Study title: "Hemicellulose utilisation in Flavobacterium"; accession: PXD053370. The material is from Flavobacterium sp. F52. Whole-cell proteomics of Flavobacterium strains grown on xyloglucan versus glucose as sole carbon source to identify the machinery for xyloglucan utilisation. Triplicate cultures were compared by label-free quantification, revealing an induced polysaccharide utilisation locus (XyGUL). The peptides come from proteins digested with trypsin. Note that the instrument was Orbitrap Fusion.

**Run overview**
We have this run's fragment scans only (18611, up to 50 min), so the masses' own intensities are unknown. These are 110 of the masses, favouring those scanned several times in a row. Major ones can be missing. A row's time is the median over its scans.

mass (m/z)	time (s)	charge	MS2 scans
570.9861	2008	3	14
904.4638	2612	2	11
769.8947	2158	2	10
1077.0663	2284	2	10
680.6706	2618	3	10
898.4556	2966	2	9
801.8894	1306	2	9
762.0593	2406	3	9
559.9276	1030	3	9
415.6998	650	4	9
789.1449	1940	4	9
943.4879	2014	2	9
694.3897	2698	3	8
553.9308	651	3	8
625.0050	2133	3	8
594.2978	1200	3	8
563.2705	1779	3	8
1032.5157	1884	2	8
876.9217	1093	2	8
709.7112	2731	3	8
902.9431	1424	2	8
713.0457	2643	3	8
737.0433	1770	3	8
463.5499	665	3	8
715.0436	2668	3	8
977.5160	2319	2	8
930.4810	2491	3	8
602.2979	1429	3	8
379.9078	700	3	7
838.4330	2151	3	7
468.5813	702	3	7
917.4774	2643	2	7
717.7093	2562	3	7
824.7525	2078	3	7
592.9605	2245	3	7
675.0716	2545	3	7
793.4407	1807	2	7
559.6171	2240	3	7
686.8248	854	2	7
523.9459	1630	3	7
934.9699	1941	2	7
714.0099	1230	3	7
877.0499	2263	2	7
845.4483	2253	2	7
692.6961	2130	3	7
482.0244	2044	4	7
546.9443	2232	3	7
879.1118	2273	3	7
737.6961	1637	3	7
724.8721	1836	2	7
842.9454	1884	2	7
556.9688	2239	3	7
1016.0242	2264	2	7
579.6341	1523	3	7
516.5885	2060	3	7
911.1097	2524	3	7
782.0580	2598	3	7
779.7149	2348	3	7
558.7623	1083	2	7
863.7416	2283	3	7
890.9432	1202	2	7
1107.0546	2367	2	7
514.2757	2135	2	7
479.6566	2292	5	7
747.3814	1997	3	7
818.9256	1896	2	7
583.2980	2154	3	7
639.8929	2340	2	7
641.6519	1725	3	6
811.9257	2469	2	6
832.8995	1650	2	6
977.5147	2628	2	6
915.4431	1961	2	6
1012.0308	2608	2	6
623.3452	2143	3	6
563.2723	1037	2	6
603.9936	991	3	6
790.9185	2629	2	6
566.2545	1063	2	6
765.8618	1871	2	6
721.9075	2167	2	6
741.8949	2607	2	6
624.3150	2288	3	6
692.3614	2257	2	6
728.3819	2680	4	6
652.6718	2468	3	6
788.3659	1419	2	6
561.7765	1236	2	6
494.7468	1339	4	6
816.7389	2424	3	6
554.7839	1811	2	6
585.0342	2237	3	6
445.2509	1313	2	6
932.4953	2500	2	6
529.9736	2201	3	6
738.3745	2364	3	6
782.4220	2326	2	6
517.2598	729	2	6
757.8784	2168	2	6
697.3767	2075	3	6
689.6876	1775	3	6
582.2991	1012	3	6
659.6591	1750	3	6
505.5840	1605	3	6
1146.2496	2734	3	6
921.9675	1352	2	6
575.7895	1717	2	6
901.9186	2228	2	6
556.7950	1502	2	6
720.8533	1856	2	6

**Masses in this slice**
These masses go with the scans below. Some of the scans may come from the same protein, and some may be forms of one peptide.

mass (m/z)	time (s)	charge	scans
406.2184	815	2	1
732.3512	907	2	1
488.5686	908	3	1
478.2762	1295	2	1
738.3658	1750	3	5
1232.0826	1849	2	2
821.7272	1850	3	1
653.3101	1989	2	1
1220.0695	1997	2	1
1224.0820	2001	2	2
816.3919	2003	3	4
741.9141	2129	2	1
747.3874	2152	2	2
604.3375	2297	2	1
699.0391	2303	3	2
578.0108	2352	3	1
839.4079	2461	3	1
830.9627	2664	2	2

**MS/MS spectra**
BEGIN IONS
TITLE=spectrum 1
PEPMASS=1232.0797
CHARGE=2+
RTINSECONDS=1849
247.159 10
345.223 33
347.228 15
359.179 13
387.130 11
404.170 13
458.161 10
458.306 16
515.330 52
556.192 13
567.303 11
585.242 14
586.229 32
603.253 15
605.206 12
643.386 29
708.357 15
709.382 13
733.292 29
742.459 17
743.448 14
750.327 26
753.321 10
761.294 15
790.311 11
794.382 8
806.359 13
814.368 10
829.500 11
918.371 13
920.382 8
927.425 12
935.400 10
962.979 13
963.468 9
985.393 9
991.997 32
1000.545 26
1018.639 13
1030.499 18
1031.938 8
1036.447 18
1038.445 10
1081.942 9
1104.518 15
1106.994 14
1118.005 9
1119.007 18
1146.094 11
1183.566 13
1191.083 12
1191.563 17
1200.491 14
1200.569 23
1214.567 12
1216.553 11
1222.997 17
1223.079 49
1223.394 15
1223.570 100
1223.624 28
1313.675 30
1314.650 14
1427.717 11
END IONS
ID: QQM(+15.99)AQFGQTNPTDEEVQGIVAR
Confidence in the match: confident, 99%
Lower-ranked matches: none in contention
From: Trigger factor domain-containing protein (NU08_4055, A0A444VU77, Flavobacterium anhuiense)
Assigned peaks: parent-NH3^2 (1223.570), y(5) (515.330), parent-H2O^2 (1223.079), y(3) (345.223), b(5)-NH3 (586.229), y(12) (1313.675), b(6)-NH3 (733.292), y(6) (643.386), y(9) (1000.545), b(6) (750.327), b(9) (1036.447), y(19)^2 (1030.499), y(7) (742.459), y(4) (458.306), b(5) (603.253), b(5)-H2O (585.242), b(8)-NH3 (918.371), y(13) (1427.717), b(3)-NH3 (387.130), b(7)-NH3 (790.311), b(4)-NH3 (458.161), b(8) (935.400)

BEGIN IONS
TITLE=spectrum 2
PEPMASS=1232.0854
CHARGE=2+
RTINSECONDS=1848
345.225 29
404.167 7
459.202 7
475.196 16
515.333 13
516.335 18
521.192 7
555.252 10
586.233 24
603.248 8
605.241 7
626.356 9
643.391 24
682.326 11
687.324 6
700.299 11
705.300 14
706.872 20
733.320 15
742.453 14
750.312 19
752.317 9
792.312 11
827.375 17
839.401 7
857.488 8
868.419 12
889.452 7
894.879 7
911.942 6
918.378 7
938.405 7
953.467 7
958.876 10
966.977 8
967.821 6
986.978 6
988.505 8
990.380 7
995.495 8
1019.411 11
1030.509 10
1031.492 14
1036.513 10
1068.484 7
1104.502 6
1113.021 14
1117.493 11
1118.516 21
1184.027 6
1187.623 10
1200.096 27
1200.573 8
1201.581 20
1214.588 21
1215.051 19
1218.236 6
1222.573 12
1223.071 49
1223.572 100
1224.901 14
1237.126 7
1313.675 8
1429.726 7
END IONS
Same precursor as scan 1 and at about the same time. Shared peaks include that scan's b(5), b(6), y(3), y(5), y(6), y(7), y(12) and y(19)^2.
ID: QQM(+15.99)AQFGQTNPTDEEVQGIVAR
Confidence in the match: fairly confident, 90%
Lower-ranked matches: none in contention
From: Trigger factor domain-containing protein (NU08_4055, A0A444VU77, Flavobacterium anhuiense)
Assigned peaks: parent-NH3^2 (1223.572), parent-H2O^2 (1223.071), y(3) (345.225), b(5)-NH3 (586.233), y(6) (643.391), b(6) (750.312), b(4) (475.196), y(7) (742.453), y(5) (515.333), b(9)-NH3 (1019.411), y(19)^2 (1030.509), y(6)-NH3 (626.356), b(5) (603.248), y(12) (1313.675), b(3) (404.167), b(8)-NH3 (918.378)

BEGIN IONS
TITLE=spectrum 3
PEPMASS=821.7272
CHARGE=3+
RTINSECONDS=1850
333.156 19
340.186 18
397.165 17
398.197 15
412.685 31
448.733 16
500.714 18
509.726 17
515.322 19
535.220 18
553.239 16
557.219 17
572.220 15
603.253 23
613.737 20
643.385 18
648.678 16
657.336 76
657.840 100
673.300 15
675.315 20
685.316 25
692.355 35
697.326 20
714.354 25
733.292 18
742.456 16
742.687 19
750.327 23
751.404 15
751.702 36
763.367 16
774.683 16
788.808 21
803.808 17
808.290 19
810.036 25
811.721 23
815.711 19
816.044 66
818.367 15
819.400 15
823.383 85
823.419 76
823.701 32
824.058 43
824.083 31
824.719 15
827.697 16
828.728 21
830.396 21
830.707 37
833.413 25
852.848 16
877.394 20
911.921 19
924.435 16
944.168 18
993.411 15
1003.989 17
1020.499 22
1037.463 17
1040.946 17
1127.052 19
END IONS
Same neutral mass as scan 2, at another charge and at about the same time. The peaks in common include that scan's b(5), b(6), y(5), y(6) and y(7).
ID: QQM(+15.99)AQFGQTNPTDEEVQGIVAR
Confidence in the match: fairly confident, 90%
Lower-ranked matches: none in contention
From: Trigger factor domain-containing protein (NU08_4055, A0A444VU77, Flavobacterium anhuiense)
Assigned peaks: y(12)^2 M+1 (657.840), y(12)^2 (657.336), parent-NH3^3 (816.044), y(13)^2 (714.354), b(5) (603.253), b(6) (750.327), parent-H2O^3 (815.711), y(5) (515.322), y(6) (643.385), b(6)-NH3 (733.292), y(7) (742.456)

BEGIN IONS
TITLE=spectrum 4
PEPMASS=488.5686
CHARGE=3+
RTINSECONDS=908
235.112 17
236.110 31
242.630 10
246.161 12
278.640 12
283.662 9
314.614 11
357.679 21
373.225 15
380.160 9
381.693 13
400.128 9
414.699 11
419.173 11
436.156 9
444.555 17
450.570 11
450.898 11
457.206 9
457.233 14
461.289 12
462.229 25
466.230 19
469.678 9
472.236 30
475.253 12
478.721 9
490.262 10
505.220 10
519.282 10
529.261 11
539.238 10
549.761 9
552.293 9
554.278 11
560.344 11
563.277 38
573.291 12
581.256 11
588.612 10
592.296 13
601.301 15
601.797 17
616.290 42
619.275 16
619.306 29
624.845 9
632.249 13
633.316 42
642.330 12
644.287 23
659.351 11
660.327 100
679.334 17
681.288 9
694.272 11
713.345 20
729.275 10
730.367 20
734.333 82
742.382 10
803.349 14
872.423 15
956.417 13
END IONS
ID: DFKVEDPNEDKK
Confidence in the match: confident, 99%
Lower-ranked matches: none in contention
From: RND family efflux transporter MFP subunit (NU08_4029, A0A444VTX6, Flavobacterium anhuiense)
Assigned peaks: b(6) (734.333), y(5)-NH3 (616.290), y(5) (633.316), int. KVED (472.236), b(5) (619.306), y(6)-NH3 (713.345), y(6) (730.367), y(10)^2 M+1 (601.797), y(10)^2 (601.301), y(10)-H2O^2 (592.296), y(8)-H2O (956.417), b(4) (490.262), y(4) (519.282), y(8)-H2O^2 (478.721)

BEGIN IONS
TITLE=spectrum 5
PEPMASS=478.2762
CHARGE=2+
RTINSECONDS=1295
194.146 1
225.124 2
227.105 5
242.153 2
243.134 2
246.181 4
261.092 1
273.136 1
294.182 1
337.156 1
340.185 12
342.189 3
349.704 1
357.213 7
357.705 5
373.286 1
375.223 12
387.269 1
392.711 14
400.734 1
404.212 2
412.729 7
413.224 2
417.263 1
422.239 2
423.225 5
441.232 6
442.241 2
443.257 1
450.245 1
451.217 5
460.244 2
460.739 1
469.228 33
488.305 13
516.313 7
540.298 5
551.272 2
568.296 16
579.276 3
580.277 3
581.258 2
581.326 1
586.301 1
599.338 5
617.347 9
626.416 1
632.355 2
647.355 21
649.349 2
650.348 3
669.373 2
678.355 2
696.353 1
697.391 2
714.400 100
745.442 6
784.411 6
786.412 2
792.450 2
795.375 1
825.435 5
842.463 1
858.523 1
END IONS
ID: IQPEIEVK
Confidence in the match: confident, 99%
Lower-ranked matches: none in contention
From: RND family efflux transporter MFP subunit (NU08_4029, A0A444VTX6, Flavobacterium anhuiense)
Assigned peaks: y(6) (714.400), int. PEIE (469.228), int. PEIEV (568.296), y(4) (488.305), y(3) (375.223), int. PEI (340.185), y(5) (617.347), y(3)-H2O (357.213), y(7)-H2O^2 (412.729), y(7)-NH3 (825.435), y(5)-H2O (599.338), b(4)-NH3 (451.217), y(6)^2 (357.705), y(2) (246.181), b(2) (242.153), b(2)-NH3 (225.124), y(7)-NH3^2 (413.224), int. EI (243.134), y(7) (842.463), b(5) (581.326)

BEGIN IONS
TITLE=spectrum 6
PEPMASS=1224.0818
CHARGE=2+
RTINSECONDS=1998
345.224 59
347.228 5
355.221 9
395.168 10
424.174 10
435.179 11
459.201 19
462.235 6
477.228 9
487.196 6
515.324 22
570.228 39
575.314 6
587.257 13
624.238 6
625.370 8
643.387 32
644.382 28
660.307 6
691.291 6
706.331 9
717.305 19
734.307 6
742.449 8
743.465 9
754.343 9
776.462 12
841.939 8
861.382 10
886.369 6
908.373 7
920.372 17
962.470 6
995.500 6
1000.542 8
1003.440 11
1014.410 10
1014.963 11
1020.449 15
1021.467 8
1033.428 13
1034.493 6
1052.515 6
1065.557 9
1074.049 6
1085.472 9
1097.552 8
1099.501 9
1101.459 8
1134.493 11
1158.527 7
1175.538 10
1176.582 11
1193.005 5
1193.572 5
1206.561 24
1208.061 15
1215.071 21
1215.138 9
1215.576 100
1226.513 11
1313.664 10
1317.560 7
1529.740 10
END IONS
Compared with scan 1, the neutral mass is about 16.00 Da lighter. Shared peaks include scan 1's y(3), y(5), y(6), y(7), y(9) and y(12). Moved by the same mass: that scan's b(5) to 587.257, b(9) to 1020.449.
ID: QQMAQFGQTNPTDEEVQGIVAR
Confidence in the match: fairly confident, 90%
Lower-ranked matches: none in contention
From: Trigger factor domain-containing protein (NU08_4055, A0A444VU77, Flavobacterium anhuiense)
Assigned peaks: parent-NH3^2 (1215.576), y(3) (345.224), b(5)-NH3 (570.228), y(6) (643.387), y(5) (515.324), parent-H2O^2 (1215.071), b(6)-NH3 (717.305), b(4) (459.201), b(9) (1020.449), b(5) (587.257), b(10) (1134.493), b(9)-NH3 (1003.440), y(12) (1313.664), y(10)-H2O (1097.552), y(9) (1000.542), y(7) (742.449)

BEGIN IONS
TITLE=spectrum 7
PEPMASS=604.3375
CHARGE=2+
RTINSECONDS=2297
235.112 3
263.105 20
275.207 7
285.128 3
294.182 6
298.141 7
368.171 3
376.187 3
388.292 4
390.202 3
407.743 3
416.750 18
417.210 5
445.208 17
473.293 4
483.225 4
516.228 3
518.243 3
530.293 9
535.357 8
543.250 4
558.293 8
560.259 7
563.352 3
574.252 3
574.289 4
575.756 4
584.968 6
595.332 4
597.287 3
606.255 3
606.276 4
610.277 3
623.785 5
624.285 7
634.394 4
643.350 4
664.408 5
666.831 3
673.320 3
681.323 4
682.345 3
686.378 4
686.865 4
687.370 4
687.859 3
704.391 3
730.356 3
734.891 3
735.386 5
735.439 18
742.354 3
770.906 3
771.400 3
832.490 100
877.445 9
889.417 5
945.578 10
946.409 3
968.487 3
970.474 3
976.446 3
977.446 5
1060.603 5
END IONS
ID: FDLPAEFLKK
Confidence in the match: confident, 99%
Lower-ranked matches: none in contention
From: Trigger factor domain-containing protein (NU08_4055, A0A444VU77, Flavobacterium anhuiense)
Assigned peaks: y(7) (832.490), b(2) (263.105), y(7)^2 (416.750), y(6) (735.439), int. PAEF (445.208), y(8) (945.578), int. PAEFL (558.293), y(4) (535.357), int. PAE (298.141), y(2) (275.207), y(9) (1060.603), y(5) (664.408), y(8)^2 (473.293), y(3) (388.292), parent-H2O^2 (595.332), b(3) (376.187), y(7)-H2O^2 (407.743), int. EFL (390.202), b(6) (673.320)

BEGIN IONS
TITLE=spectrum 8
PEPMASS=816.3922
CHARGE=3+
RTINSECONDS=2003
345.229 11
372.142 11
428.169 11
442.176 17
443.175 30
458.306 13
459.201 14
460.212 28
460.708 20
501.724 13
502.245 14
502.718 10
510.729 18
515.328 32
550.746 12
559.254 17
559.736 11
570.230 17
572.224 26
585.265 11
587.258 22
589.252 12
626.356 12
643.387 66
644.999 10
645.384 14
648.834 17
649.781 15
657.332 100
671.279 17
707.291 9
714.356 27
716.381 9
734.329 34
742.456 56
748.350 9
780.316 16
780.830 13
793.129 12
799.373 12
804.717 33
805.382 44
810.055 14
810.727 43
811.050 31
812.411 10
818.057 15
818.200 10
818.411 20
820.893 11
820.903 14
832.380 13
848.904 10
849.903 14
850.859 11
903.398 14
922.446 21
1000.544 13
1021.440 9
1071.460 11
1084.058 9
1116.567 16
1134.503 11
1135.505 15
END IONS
The same neutral mass as scan 6, in a different charge state and at about the same time. The peaks in common include that scan's b(4), b(5), b(10), y(3), y(5), y(6), y(7) and y(9).
ID: QQMAQFGQTNPTDEEVQGIVAR
Confidence in the match: confident, 99%
Lower-ranked matches: none in contention
From: Trigger factor domain-containing protein (NU08_4055, A0A444VU77, Flavobacterium anhuiense)
Assigned peaks: y(12)^2 (657.332), y(6) (643.387), y(7) (742.456), parent-NH3^3 (810.727), b(6) (734.329), y(5) (515.328), int. PTDE (443.175), y(13)^2 (714.356), b(5) (587.258), y(17)-NH3^2 (922.446), b(5)-NH3 (570.230), b(4)-NH3 (442.176), b(4) (459.201), y(4) (458.306), y(9) (1000.544), y(6)-NH3 (626.356), y(3) (345.229), b(10) (1134.503), y(16)-NH3^2 (848.904)

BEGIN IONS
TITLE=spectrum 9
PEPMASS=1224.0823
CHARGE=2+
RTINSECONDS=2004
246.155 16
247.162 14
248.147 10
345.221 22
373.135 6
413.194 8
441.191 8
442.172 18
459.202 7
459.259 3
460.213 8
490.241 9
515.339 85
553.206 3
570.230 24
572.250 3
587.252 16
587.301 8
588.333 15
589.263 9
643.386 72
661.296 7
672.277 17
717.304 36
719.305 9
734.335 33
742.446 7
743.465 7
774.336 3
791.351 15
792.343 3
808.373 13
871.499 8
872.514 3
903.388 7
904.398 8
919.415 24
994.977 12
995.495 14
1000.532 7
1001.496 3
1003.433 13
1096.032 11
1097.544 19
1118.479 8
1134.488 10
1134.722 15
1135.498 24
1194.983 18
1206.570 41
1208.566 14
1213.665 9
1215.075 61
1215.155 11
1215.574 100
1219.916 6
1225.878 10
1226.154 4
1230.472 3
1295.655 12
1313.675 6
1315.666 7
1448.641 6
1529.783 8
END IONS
The same precursor as scan 6 and at about the same time. The peaks in common include that scan's b(4), b(5), b(10), y(3), y(6), y(7), y(9) and y(12).
ID: QQMAQFGQTNPTDEEVQGIVAR
Confidence in the match: confident, 99%
Lower-ranked matches: none in contention
From: Trigger factor domain-containing protein (NU08_4055, A0A444VU77, Flavobacterium anhuiense)
Assigned peaks: parent-NH3^2 (1215.574), y(5) (515.339), y(6) (643.386), parent-H2O^2 (1215.075), b(6)-NH3 (717.304), b(6) (734.335), b(5)-NH3 (570.230), b(8) (919.415), y(3) (345.221), y(10)-H2O (1097.544), b(4)-NH3 (442.172), y(2) (246.155), b(5) (587.252), b(7) (791.351), b(9)-NH3 (1003.433), y(18)^2 (994.977), y(12)-H2O (1295.655), y(20)^2 (1096.032), b(10) (1134.488), b(4)-H2O (441.191), y(8) (871.499), b(4) (459.202), y(7) (742.446), y(9) (1000.532), y(12) (1313.675), b(7)-NH3 (774.336)

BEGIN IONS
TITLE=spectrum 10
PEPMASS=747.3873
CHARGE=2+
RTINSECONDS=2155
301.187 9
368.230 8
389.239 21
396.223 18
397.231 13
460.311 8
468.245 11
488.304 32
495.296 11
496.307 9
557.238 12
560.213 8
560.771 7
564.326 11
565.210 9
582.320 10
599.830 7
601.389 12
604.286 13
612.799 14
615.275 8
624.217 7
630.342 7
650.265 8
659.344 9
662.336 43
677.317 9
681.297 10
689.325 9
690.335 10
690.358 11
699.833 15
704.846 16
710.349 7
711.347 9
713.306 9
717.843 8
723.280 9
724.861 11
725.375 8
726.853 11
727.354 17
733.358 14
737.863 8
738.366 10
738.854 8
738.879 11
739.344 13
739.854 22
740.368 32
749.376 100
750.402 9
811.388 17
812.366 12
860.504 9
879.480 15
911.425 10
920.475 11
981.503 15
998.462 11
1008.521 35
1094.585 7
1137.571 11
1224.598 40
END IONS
ID: GIVSEEDYLVLEK
Confidence in the match: confident, 99%
Lower-ranked matches: none in contention
From: Phosphoribosylaminoimidazole-succinocarboxamide synthase (purC, A0AAC9D4J6, Flavobacterium anhuiense)
Assigned peaks: y(11)^2 (662.336), y(10) (1224.598), y(8) (1008.521), y(4) (488.304), y(3) (389.239), y(7) (879.480), y(10)^2 (612.799), y(10)-NH3^2 (604.286), y(5) (601.389), parent-NH3^2 (738.879), y(9) (1137.571), b(5)-H2O (468.245), y(9)-NH3^2 (560.771)

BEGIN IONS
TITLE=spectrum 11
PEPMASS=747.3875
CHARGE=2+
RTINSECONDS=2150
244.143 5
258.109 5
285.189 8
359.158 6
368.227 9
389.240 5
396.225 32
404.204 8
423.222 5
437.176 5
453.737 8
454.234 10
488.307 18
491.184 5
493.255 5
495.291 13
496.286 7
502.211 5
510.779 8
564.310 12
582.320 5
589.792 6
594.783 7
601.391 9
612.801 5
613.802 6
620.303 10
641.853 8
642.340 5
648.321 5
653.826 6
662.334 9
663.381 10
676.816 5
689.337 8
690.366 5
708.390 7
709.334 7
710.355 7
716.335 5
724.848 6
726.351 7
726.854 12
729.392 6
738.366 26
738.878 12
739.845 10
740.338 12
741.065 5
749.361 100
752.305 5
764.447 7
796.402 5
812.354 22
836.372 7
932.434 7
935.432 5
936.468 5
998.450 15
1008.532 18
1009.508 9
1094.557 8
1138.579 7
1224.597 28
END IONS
Same precursor as scan 10 and at about the same time. Shared peaks include that scan's y(3), y(4), y(5), y(8), y(10), y(10)^2 and y(11)^2.
ID: GIVSEEDYLVLEK
Confidence in the match: confident, 99%
Lower-ranked matches: none in contention
From: Phosphoribosylaminoimidazole-succinocarboxamide synthase (purC, A0AAC9D4J6, Flavobacterium anhuiense)
Assigned peaks: y(10) (1224.597), y(4) (488.307), y(8) (1008.532), parent-NH3^2 (738.878), y(5) (601.391), y(11)^2 (662.334), y(12)-NH3^2 (710.355), y(6) (764.447), y(11)-NH3^2 (653.826), y(10)^2 (612.801), y(3) (389.240)

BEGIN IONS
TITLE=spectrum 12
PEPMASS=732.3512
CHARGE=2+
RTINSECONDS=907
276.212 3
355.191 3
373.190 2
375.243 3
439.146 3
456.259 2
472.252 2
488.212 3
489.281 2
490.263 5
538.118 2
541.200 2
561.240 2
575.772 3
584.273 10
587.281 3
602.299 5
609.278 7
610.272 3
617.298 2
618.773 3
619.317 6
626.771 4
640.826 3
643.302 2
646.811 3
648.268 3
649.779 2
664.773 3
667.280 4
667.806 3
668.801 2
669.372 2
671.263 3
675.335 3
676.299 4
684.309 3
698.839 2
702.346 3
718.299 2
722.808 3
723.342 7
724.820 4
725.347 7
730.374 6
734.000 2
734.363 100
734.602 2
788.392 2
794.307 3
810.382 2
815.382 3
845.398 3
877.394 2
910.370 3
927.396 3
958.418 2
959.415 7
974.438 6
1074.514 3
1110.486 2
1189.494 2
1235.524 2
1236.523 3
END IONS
Same neutral mass as scan 4, at another charge and at about the same time. Shared peaks include that scan's b(4), b(5) and y(6).
ID: DFKVEDPNEDKK
Confidence in the match: fairly confident, 90%
Lower-ranked matches: none in contention
From: RND family efflux transporter MFP subunit (NU08_4029, A0A444VTX6, Flavobacterium anhuiense)
Assigned peaks: parent-H2O^2 (723.342), y(6) (730.374), y(8) (974.438), b(5) (619.317), b(4) (490.263), y(7) (845.398), b(3)-H2O (373.190), b(10) (1189.494), b(4)-H2O (472.252)

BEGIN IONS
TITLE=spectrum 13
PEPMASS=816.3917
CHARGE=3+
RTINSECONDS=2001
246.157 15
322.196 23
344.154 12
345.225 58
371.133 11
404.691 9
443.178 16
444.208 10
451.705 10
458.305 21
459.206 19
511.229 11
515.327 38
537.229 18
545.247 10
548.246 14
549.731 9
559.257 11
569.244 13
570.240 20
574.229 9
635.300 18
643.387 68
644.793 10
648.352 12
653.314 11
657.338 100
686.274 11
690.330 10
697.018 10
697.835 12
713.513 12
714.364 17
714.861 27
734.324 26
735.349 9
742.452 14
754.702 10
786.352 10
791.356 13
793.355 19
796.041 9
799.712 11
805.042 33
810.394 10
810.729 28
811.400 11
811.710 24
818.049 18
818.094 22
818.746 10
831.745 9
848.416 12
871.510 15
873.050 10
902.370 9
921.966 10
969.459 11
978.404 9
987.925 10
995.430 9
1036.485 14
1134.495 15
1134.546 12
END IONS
Same precursor as scan 8 and at about the same time. The peaks in common include that scan's b(10), y(3), y(4), y(5), y(6), y(7), y(12)^2 and y(13)^2.
ID: QQMAQFGQTNPTDEEVQGIVAR
Confidence in the match: confident, 99%
Lower-ranked matches: none in contention
From: Trigger factor domain-containing protein (NU08_4055, A0A444VU77, Flavobacterium anhuiense)
Assigned peaks: y(12)^2 (657.338), y(6) (643.387), y(3) (345.225), y(5) (515.327), parent-NH3^3 (810.729), y(13)^2 M+1 (714.861), b(6) (734.324), y(6)^2 (322.196), y(4) (458.305), b(5)-NH3 (570.240), b(4) (459.206), y(13)^2 (714.364), int. PTDE (443.178), b(10) (1134.495), y(2) (246.157), y(8) (871.510), y(7) (742.452), b(5)-H2O (569.244), b(7) (791.356), int. QTN (344.154), y(16)-H2O^2 (848.416), b(3)-NH3 (371.133), y(17)-H2O^2 (921.966), parent-H2O^3 (810.394), b(8)-NH3 (902.370)

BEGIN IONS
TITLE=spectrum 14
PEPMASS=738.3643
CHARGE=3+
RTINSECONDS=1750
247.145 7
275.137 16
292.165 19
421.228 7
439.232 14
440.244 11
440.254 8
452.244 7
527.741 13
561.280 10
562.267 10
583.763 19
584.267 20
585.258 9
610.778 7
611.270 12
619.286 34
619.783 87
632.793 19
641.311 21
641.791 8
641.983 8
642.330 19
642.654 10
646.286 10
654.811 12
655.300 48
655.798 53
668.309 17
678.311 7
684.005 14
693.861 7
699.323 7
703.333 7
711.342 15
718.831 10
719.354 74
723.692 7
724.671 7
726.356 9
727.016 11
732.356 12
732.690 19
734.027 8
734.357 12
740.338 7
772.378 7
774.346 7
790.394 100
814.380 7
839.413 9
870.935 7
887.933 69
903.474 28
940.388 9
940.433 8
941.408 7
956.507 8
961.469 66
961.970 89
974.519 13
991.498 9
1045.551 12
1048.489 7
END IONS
ID: no reliable match
Part of the spectrum fits: HHNAYTTNLNAAIAGTDLEGK (3+, m/z 737.69): y(7) (719.354), y(8) (790.394), y(9) (903.474), y(10) (974.519), y(11) (1045.551)

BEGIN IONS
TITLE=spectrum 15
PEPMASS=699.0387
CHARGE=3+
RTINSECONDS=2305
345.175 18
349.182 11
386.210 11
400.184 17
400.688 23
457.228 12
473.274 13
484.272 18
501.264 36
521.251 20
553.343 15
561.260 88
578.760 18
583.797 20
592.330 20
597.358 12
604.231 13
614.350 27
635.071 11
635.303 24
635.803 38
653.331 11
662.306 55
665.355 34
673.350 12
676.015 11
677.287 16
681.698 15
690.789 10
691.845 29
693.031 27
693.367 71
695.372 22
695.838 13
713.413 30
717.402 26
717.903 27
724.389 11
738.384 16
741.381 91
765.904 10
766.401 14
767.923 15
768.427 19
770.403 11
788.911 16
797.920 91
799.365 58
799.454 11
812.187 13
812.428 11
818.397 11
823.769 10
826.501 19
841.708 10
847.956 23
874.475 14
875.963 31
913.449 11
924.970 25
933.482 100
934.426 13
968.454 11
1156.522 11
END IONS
ID: TKDGVIVLIDEIHTPDSSR
Confidence in the match: confident, 99%
Lower-ranked matches: none in contention
From: Phosphoribosylaminoimidazole-succinocarboxamide synthase (purC, A0AAC9D4J6, Flavobacterium anhuiense)
Assigned peaks: y(17)^2 (933.482), y(13)^2 (741.381), y(14)^2 (797.920), y(5) (561.260), parent-NH3^3 (693.367), y(7) (799.365), y(6) (662.306), b(5) (501.264), y(18)^3 (665.355), y(16)^2 (875.963), b(7) (713.413), y(12)^2 (691.845), b(13)^2 M+1 (717.903), parent-H2O^3 (693.031), b(6) (614.350), b(13)^2 (717.402), y(17)-NH3^2 (924.970), y(11)^2 (635.303), y(9)^2 (521.251), b(11)^2 (592.330), b(8) (826.501), b(14)^2 M+1 (768.427), y(10)^2 (578.760), b(3) (345.175), y(7)^2 (400.184), y(14)-H2O^2 (788.911), b(14)^2 (767.923), y(3) (349.182), y(10) (1156.522)

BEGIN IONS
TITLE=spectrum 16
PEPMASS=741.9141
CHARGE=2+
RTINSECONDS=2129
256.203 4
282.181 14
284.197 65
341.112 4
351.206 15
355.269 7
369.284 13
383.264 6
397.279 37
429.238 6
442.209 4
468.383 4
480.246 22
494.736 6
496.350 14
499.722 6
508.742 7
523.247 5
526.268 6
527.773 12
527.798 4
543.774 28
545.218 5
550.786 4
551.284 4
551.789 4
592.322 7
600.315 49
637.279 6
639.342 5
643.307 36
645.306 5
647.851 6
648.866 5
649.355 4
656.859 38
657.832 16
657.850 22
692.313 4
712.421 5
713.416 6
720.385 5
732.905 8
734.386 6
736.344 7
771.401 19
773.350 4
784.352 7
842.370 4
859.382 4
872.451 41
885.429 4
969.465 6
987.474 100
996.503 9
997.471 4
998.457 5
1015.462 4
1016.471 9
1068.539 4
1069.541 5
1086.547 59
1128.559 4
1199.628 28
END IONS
ID: GLILVDTKYEFGK
Confidence in the match: confident, 99%
Lower-ranked matches: none in contention
From: Phosphoribosylaminoimidazole-succinocarboxamide synthase (purC, A0AAC9D4J6, Flavobacterium anhuiense)
Assigned peaks: y(8) (987.474), b(3) (284.197), y(9) (1086.547), y(10)^2 (600.315), y(7) (872.451), y(11)^2 (656.859), b(4) (397.279), y(5) (643.307), y(9)^2 (543.774), y(10) (1199.628), y(4) (480.246), y(6) (771.401), y(3) (351.206), b(5) (496.350), a(4) (369.284), parent-H2O^2 (732.905), y(11)-H2O^2 (647.851), y(8)-H2O (969.465), y(9)-H2O M+1 (1069.541), b(7) (712.421), y(9)-H2O (1068.539), a(3) (256.203)

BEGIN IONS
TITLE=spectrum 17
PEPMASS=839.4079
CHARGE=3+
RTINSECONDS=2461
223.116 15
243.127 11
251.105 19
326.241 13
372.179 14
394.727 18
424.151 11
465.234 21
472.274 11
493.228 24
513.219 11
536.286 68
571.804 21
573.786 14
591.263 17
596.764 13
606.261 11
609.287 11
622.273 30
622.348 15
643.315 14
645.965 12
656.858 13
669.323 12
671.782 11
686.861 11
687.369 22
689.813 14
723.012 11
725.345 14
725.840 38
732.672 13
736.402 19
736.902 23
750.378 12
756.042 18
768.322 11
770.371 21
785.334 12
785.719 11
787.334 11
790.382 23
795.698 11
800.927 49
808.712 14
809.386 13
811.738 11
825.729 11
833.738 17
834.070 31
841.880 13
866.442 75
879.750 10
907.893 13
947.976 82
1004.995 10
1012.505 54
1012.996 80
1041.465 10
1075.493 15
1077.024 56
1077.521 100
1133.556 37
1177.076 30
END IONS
ID: YSLEEYMEVENDLLTSKPVEK
Confidence in the match: confident, 99%
Lower-ranked matches: none in contention
Assigned peaks: y(18)^2 M+1 (1077.521), y(16)^2 (947.976), y(15)^2 (866.442), y(18)^2 (1077.024), y(17)^2 (1012.505), y(14)^2 (800.927), y(19)^2 (1133.556), parent-NH3^3 M+1 (834.070), b(5) (622.273), y(20)^2 (1177.076), b(4) (493.228), y(13)^2 M+1 (736.902), a(4) (465.234), y(13)^2 (736.402), b(2) (251.105), y(7)^2 (394.727), y(19)^3 (756.042), parent-NH3^3 (833.738), y(11)^2 (622.348), b(6) (785.334), int. EYM (424.151), y(4) (472.274), y(12)^2 (686.861)

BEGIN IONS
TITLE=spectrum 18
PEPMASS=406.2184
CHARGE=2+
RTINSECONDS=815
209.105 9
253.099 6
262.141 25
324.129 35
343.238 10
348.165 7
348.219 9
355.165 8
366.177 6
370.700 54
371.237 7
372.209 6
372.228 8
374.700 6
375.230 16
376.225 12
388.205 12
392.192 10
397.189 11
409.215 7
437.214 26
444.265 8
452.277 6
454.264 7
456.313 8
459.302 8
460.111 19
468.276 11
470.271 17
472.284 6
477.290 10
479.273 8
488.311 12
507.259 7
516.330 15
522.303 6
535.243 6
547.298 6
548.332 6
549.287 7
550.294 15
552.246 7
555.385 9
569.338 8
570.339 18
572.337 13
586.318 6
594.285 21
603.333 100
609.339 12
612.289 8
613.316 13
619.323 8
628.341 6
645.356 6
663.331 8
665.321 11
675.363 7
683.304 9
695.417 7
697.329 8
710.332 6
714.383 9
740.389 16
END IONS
ID: AHDLLDK
Confidence in the match: confident, 99%
Lower-ranked matches: none in contention
Assigned peaks: y(5) (603.333), y(6)^2 (370.700), b(3) (324.129), b(4) (437.214), y(2) (262.141), y(6) (740.389), y(3) (375.230), b(5) (550.294), y(4) (488.311), b(6) (665.321), b(2) (209.105), int. HDL (366.177), a(5) (522.303), y(5)-NH3 (586.318)

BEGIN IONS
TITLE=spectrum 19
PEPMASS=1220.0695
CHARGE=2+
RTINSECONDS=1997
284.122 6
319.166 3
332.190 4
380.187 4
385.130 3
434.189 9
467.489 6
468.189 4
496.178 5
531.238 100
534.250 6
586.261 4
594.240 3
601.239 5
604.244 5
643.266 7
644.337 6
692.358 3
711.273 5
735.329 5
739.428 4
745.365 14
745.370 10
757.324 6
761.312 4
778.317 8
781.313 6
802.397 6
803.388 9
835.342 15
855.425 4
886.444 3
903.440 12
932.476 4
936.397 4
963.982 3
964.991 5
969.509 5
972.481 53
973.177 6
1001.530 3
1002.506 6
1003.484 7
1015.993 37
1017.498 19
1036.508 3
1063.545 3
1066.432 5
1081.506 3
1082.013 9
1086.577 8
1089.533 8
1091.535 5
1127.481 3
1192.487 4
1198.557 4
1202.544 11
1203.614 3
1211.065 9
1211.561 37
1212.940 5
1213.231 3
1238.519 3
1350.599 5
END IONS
ID: no confident match

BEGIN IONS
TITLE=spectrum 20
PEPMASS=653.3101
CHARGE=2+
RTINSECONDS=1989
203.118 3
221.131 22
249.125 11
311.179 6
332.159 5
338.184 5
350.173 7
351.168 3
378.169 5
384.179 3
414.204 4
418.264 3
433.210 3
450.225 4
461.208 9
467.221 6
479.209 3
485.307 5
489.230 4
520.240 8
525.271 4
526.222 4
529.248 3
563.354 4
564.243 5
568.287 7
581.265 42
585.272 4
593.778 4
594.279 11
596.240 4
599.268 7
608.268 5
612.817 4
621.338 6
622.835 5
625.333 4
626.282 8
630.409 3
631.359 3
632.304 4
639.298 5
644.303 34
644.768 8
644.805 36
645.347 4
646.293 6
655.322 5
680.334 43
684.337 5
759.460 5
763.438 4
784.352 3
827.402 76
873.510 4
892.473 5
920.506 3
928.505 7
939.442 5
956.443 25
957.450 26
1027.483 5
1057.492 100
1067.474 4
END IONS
ID: TFTEFVNEYR
Confidence in the match: confident, 99%
Lower-ranked matches: none in contention
From: Helix-turn-helix domain-containing protein (NU08_2571, A0A444VYH9, Flavobacterium anhuiense)
Assigned peaks: y(8) (1057.492), y(6) (827.402), y(5) (680.334), y(4) (581.265), parent-H2O^2 M+1 (644.805), parent-H2O^2 (644.303), y(7) M+1 (957.450), y(7) (956.443), a(2) (221.131), b(2) (249.125), y(9)-NH3^2 (594.279), b(4)-H2O (461.208), b(5) (626.282), y(8)-H2O^2 (520.240), b(3) (350.173), y(3) (467.221), y(2) (338.184), b(3)-H2O (332.159), b(5)-H2O (608.268), y(4)-NH3 (564.243), y(9)-H2O^2 (593.778), y(6)^2 (414.204), b(4) (479.209), y(8)^2 (529.248)

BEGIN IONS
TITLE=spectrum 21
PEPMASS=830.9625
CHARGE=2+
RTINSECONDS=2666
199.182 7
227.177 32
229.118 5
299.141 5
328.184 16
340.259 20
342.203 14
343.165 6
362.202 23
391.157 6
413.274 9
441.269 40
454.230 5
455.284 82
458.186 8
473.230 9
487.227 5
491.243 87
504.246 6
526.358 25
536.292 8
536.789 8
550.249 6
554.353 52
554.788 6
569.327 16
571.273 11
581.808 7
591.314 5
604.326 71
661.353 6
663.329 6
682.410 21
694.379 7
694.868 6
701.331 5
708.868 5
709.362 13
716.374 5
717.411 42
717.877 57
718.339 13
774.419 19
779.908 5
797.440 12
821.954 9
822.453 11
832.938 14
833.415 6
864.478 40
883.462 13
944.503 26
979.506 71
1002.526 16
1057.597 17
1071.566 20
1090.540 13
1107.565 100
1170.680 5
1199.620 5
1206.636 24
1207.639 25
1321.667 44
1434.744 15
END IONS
ID: LLLDVQDFLIENTK
Confidence in the match: confident, 99%
Lower-ranked matches: none in contention
From: Trigger factor domain-containing protein (NU08_4055, A0A444VU77, Flavobacterium anhuiense)
Assigned peaks: y(9) (1107.565), y(4) (491.243), b(4) (455.284), y(8) (979.506), y(5) (604.326), y(12)^2 (717.877), b(5) (554.353), y(11) (1321.667), y(6) (717.411), int. LLDV (441.269), y(7) (864.478), b(2) (227.177), b(8) (944.503), a(5) (526.358), y(10) M+1 (1207.639), y(10) (1206.636), y(3) (362.202), b(6) (682.410), b(3) (340.259), y(13)^2 (774.419), b(9) (1057.597), int. LDV (328.184), y(12) (1434.744), int. LLD (342.203), y(9)-NH3 (1090.540), y(12)-NH3^2 (709.362), b(7) (797.440), parent-NH3^2 (822.453), parent-H2O^2 (821.954), y(4)-H2O (473.230), int. DVQD (458.186), a(2) (199.182), int. QDFL (504.246), y(12)-H2O^2 (708.868), b(10) (1170.680), int. LD (229.118)

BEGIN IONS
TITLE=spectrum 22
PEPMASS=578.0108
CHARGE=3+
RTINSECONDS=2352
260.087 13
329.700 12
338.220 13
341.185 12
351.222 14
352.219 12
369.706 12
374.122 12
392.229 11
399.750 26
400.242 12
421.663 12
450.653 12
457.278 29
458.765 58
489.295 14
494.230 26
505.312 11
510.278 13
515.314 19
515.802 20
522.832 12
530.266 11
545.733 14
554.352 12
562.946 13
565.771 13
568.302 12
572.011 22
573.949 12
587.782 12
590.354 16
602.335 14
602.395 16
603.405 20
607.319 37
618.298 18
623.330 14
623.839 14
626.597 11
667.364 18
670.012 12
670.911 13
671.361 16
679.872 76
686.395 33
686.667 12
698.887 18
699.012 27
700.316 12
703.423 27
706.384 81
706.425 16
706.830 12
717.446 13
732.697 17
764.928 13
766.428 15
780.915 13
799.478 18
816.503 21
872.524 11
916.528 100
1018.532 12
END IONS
ID: QHKPIVIPIVIDGFR
Confidence in the match: fairly confident, 90%
Lower-ranked matches: none in contention
From: Acyltransferase (BB050_00240, A0A1G5E690, Flavobacterium anhuiense)
Assigned peaks: y(8) (916.528), y(6) (706.384), y(8)^2 (458.765), y(5) (607.319), b(6)-NH3 (686.395), b(8)^2 (457.278), b(6) (703.423), b(7)-H2O^2 (399.750), y(4) (494.230), parent-H2O^3 (572.011), b(7) (816.503), y(9)^2 (515.314), b(7)-NH3 (799.478), b(7)-NH3^2 (400.242), b(6)^2 (352.219), b(10)-H2O^2 (554.352), b(9)-NH3^2 (505.312)

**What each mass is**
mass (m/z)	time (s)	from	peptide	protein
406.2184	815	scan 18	AHDLLDK	-
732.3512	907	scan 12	DFKVEDPNEDKK	RND family efflux transporter MFP subunit (A0A444VTX6)
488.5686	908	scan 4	DFKVEDPNEDKK	RND family efflux transporter MFP subunit (A0A444VTX6)
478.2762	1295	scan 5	IQPEIEVK	RND family efflux transporter MFP subunit (A0A444VTX6)
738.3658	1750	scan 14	no label	-
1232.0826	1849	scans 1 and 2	QQM(+15.99)AQFGQTNPTDEEVQGIVAR	Trigger factor domain-containing protein (A0A444VU77)
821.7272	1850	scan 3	QQM(+15.99)AQFGQTNPTDEEVQGIVAR	Trigger factor domain-containing protein (A0A444VU77)
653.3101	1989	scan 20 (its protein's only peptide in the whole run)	TFTEFVNEYR	Helix-turn-helix domain-containing protein (A0A444VYH9) (rests on one peptide)
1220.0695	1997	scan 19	no label	-
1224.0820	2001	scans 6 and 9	QQMAQFGQTNPTDEEVQGIVAR	Trigger factor domain-containing protein (A0A444VU77)
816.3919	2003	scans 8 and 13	QQMAQFGQTNPTDEEVQGIVAR	Trigger factor domain-containing protein (A0A444VU77)
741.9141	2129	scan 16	GLILVDTKYEFGK	purC
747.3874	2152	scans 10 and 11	GIVSEEDYLVLEK	purC
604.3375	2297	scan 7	FDLPAEFLKK	Trigger factor domain-containing protein (A0A444VU77)
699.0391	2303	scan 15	TKDGVIVLIDEIHTPDSSR	purC
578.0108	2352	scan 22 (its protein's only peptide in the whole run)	QHKPIVIPIVIDGFR	Acyltransferase (A0A1G5E690) (rests on one peptide)
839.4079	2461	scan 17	YSLEEYMEVENDLLTSKPVEK	-
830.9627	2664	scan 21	LLLDVQDFLIENTK	Trigger factor domain-containing protein (A0A444VU77)

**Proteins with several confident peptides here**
- Scans 1, 2, 3, 6, 7, 8, 9, 13 and 21: 3 peptides of Trigger factor domain-containing protein (NU08_4055, A0A444VU77, Flavobacterium anhuiense). These scans cover residues 291-314 and 372-393 of its 440 residues.
- Scans 4, 5 and 12: 2 peptides of RND family efflux transporter MFP subunit (NU08_4029, A0A444VTX6, Flavobacterium anhuiense). These scans cover residues 58-65 and 344-355 of its 430 residues.
- Scans 10, 11, 15 and 16: 3 peptides of Phosphoribosylaminoimidazole-succinocarboxamide synthase (purC, A0AAC9D4J6, Flavobacterium anhuiense). These scans cover residues 165-177 and 194-225 of its 317 residues.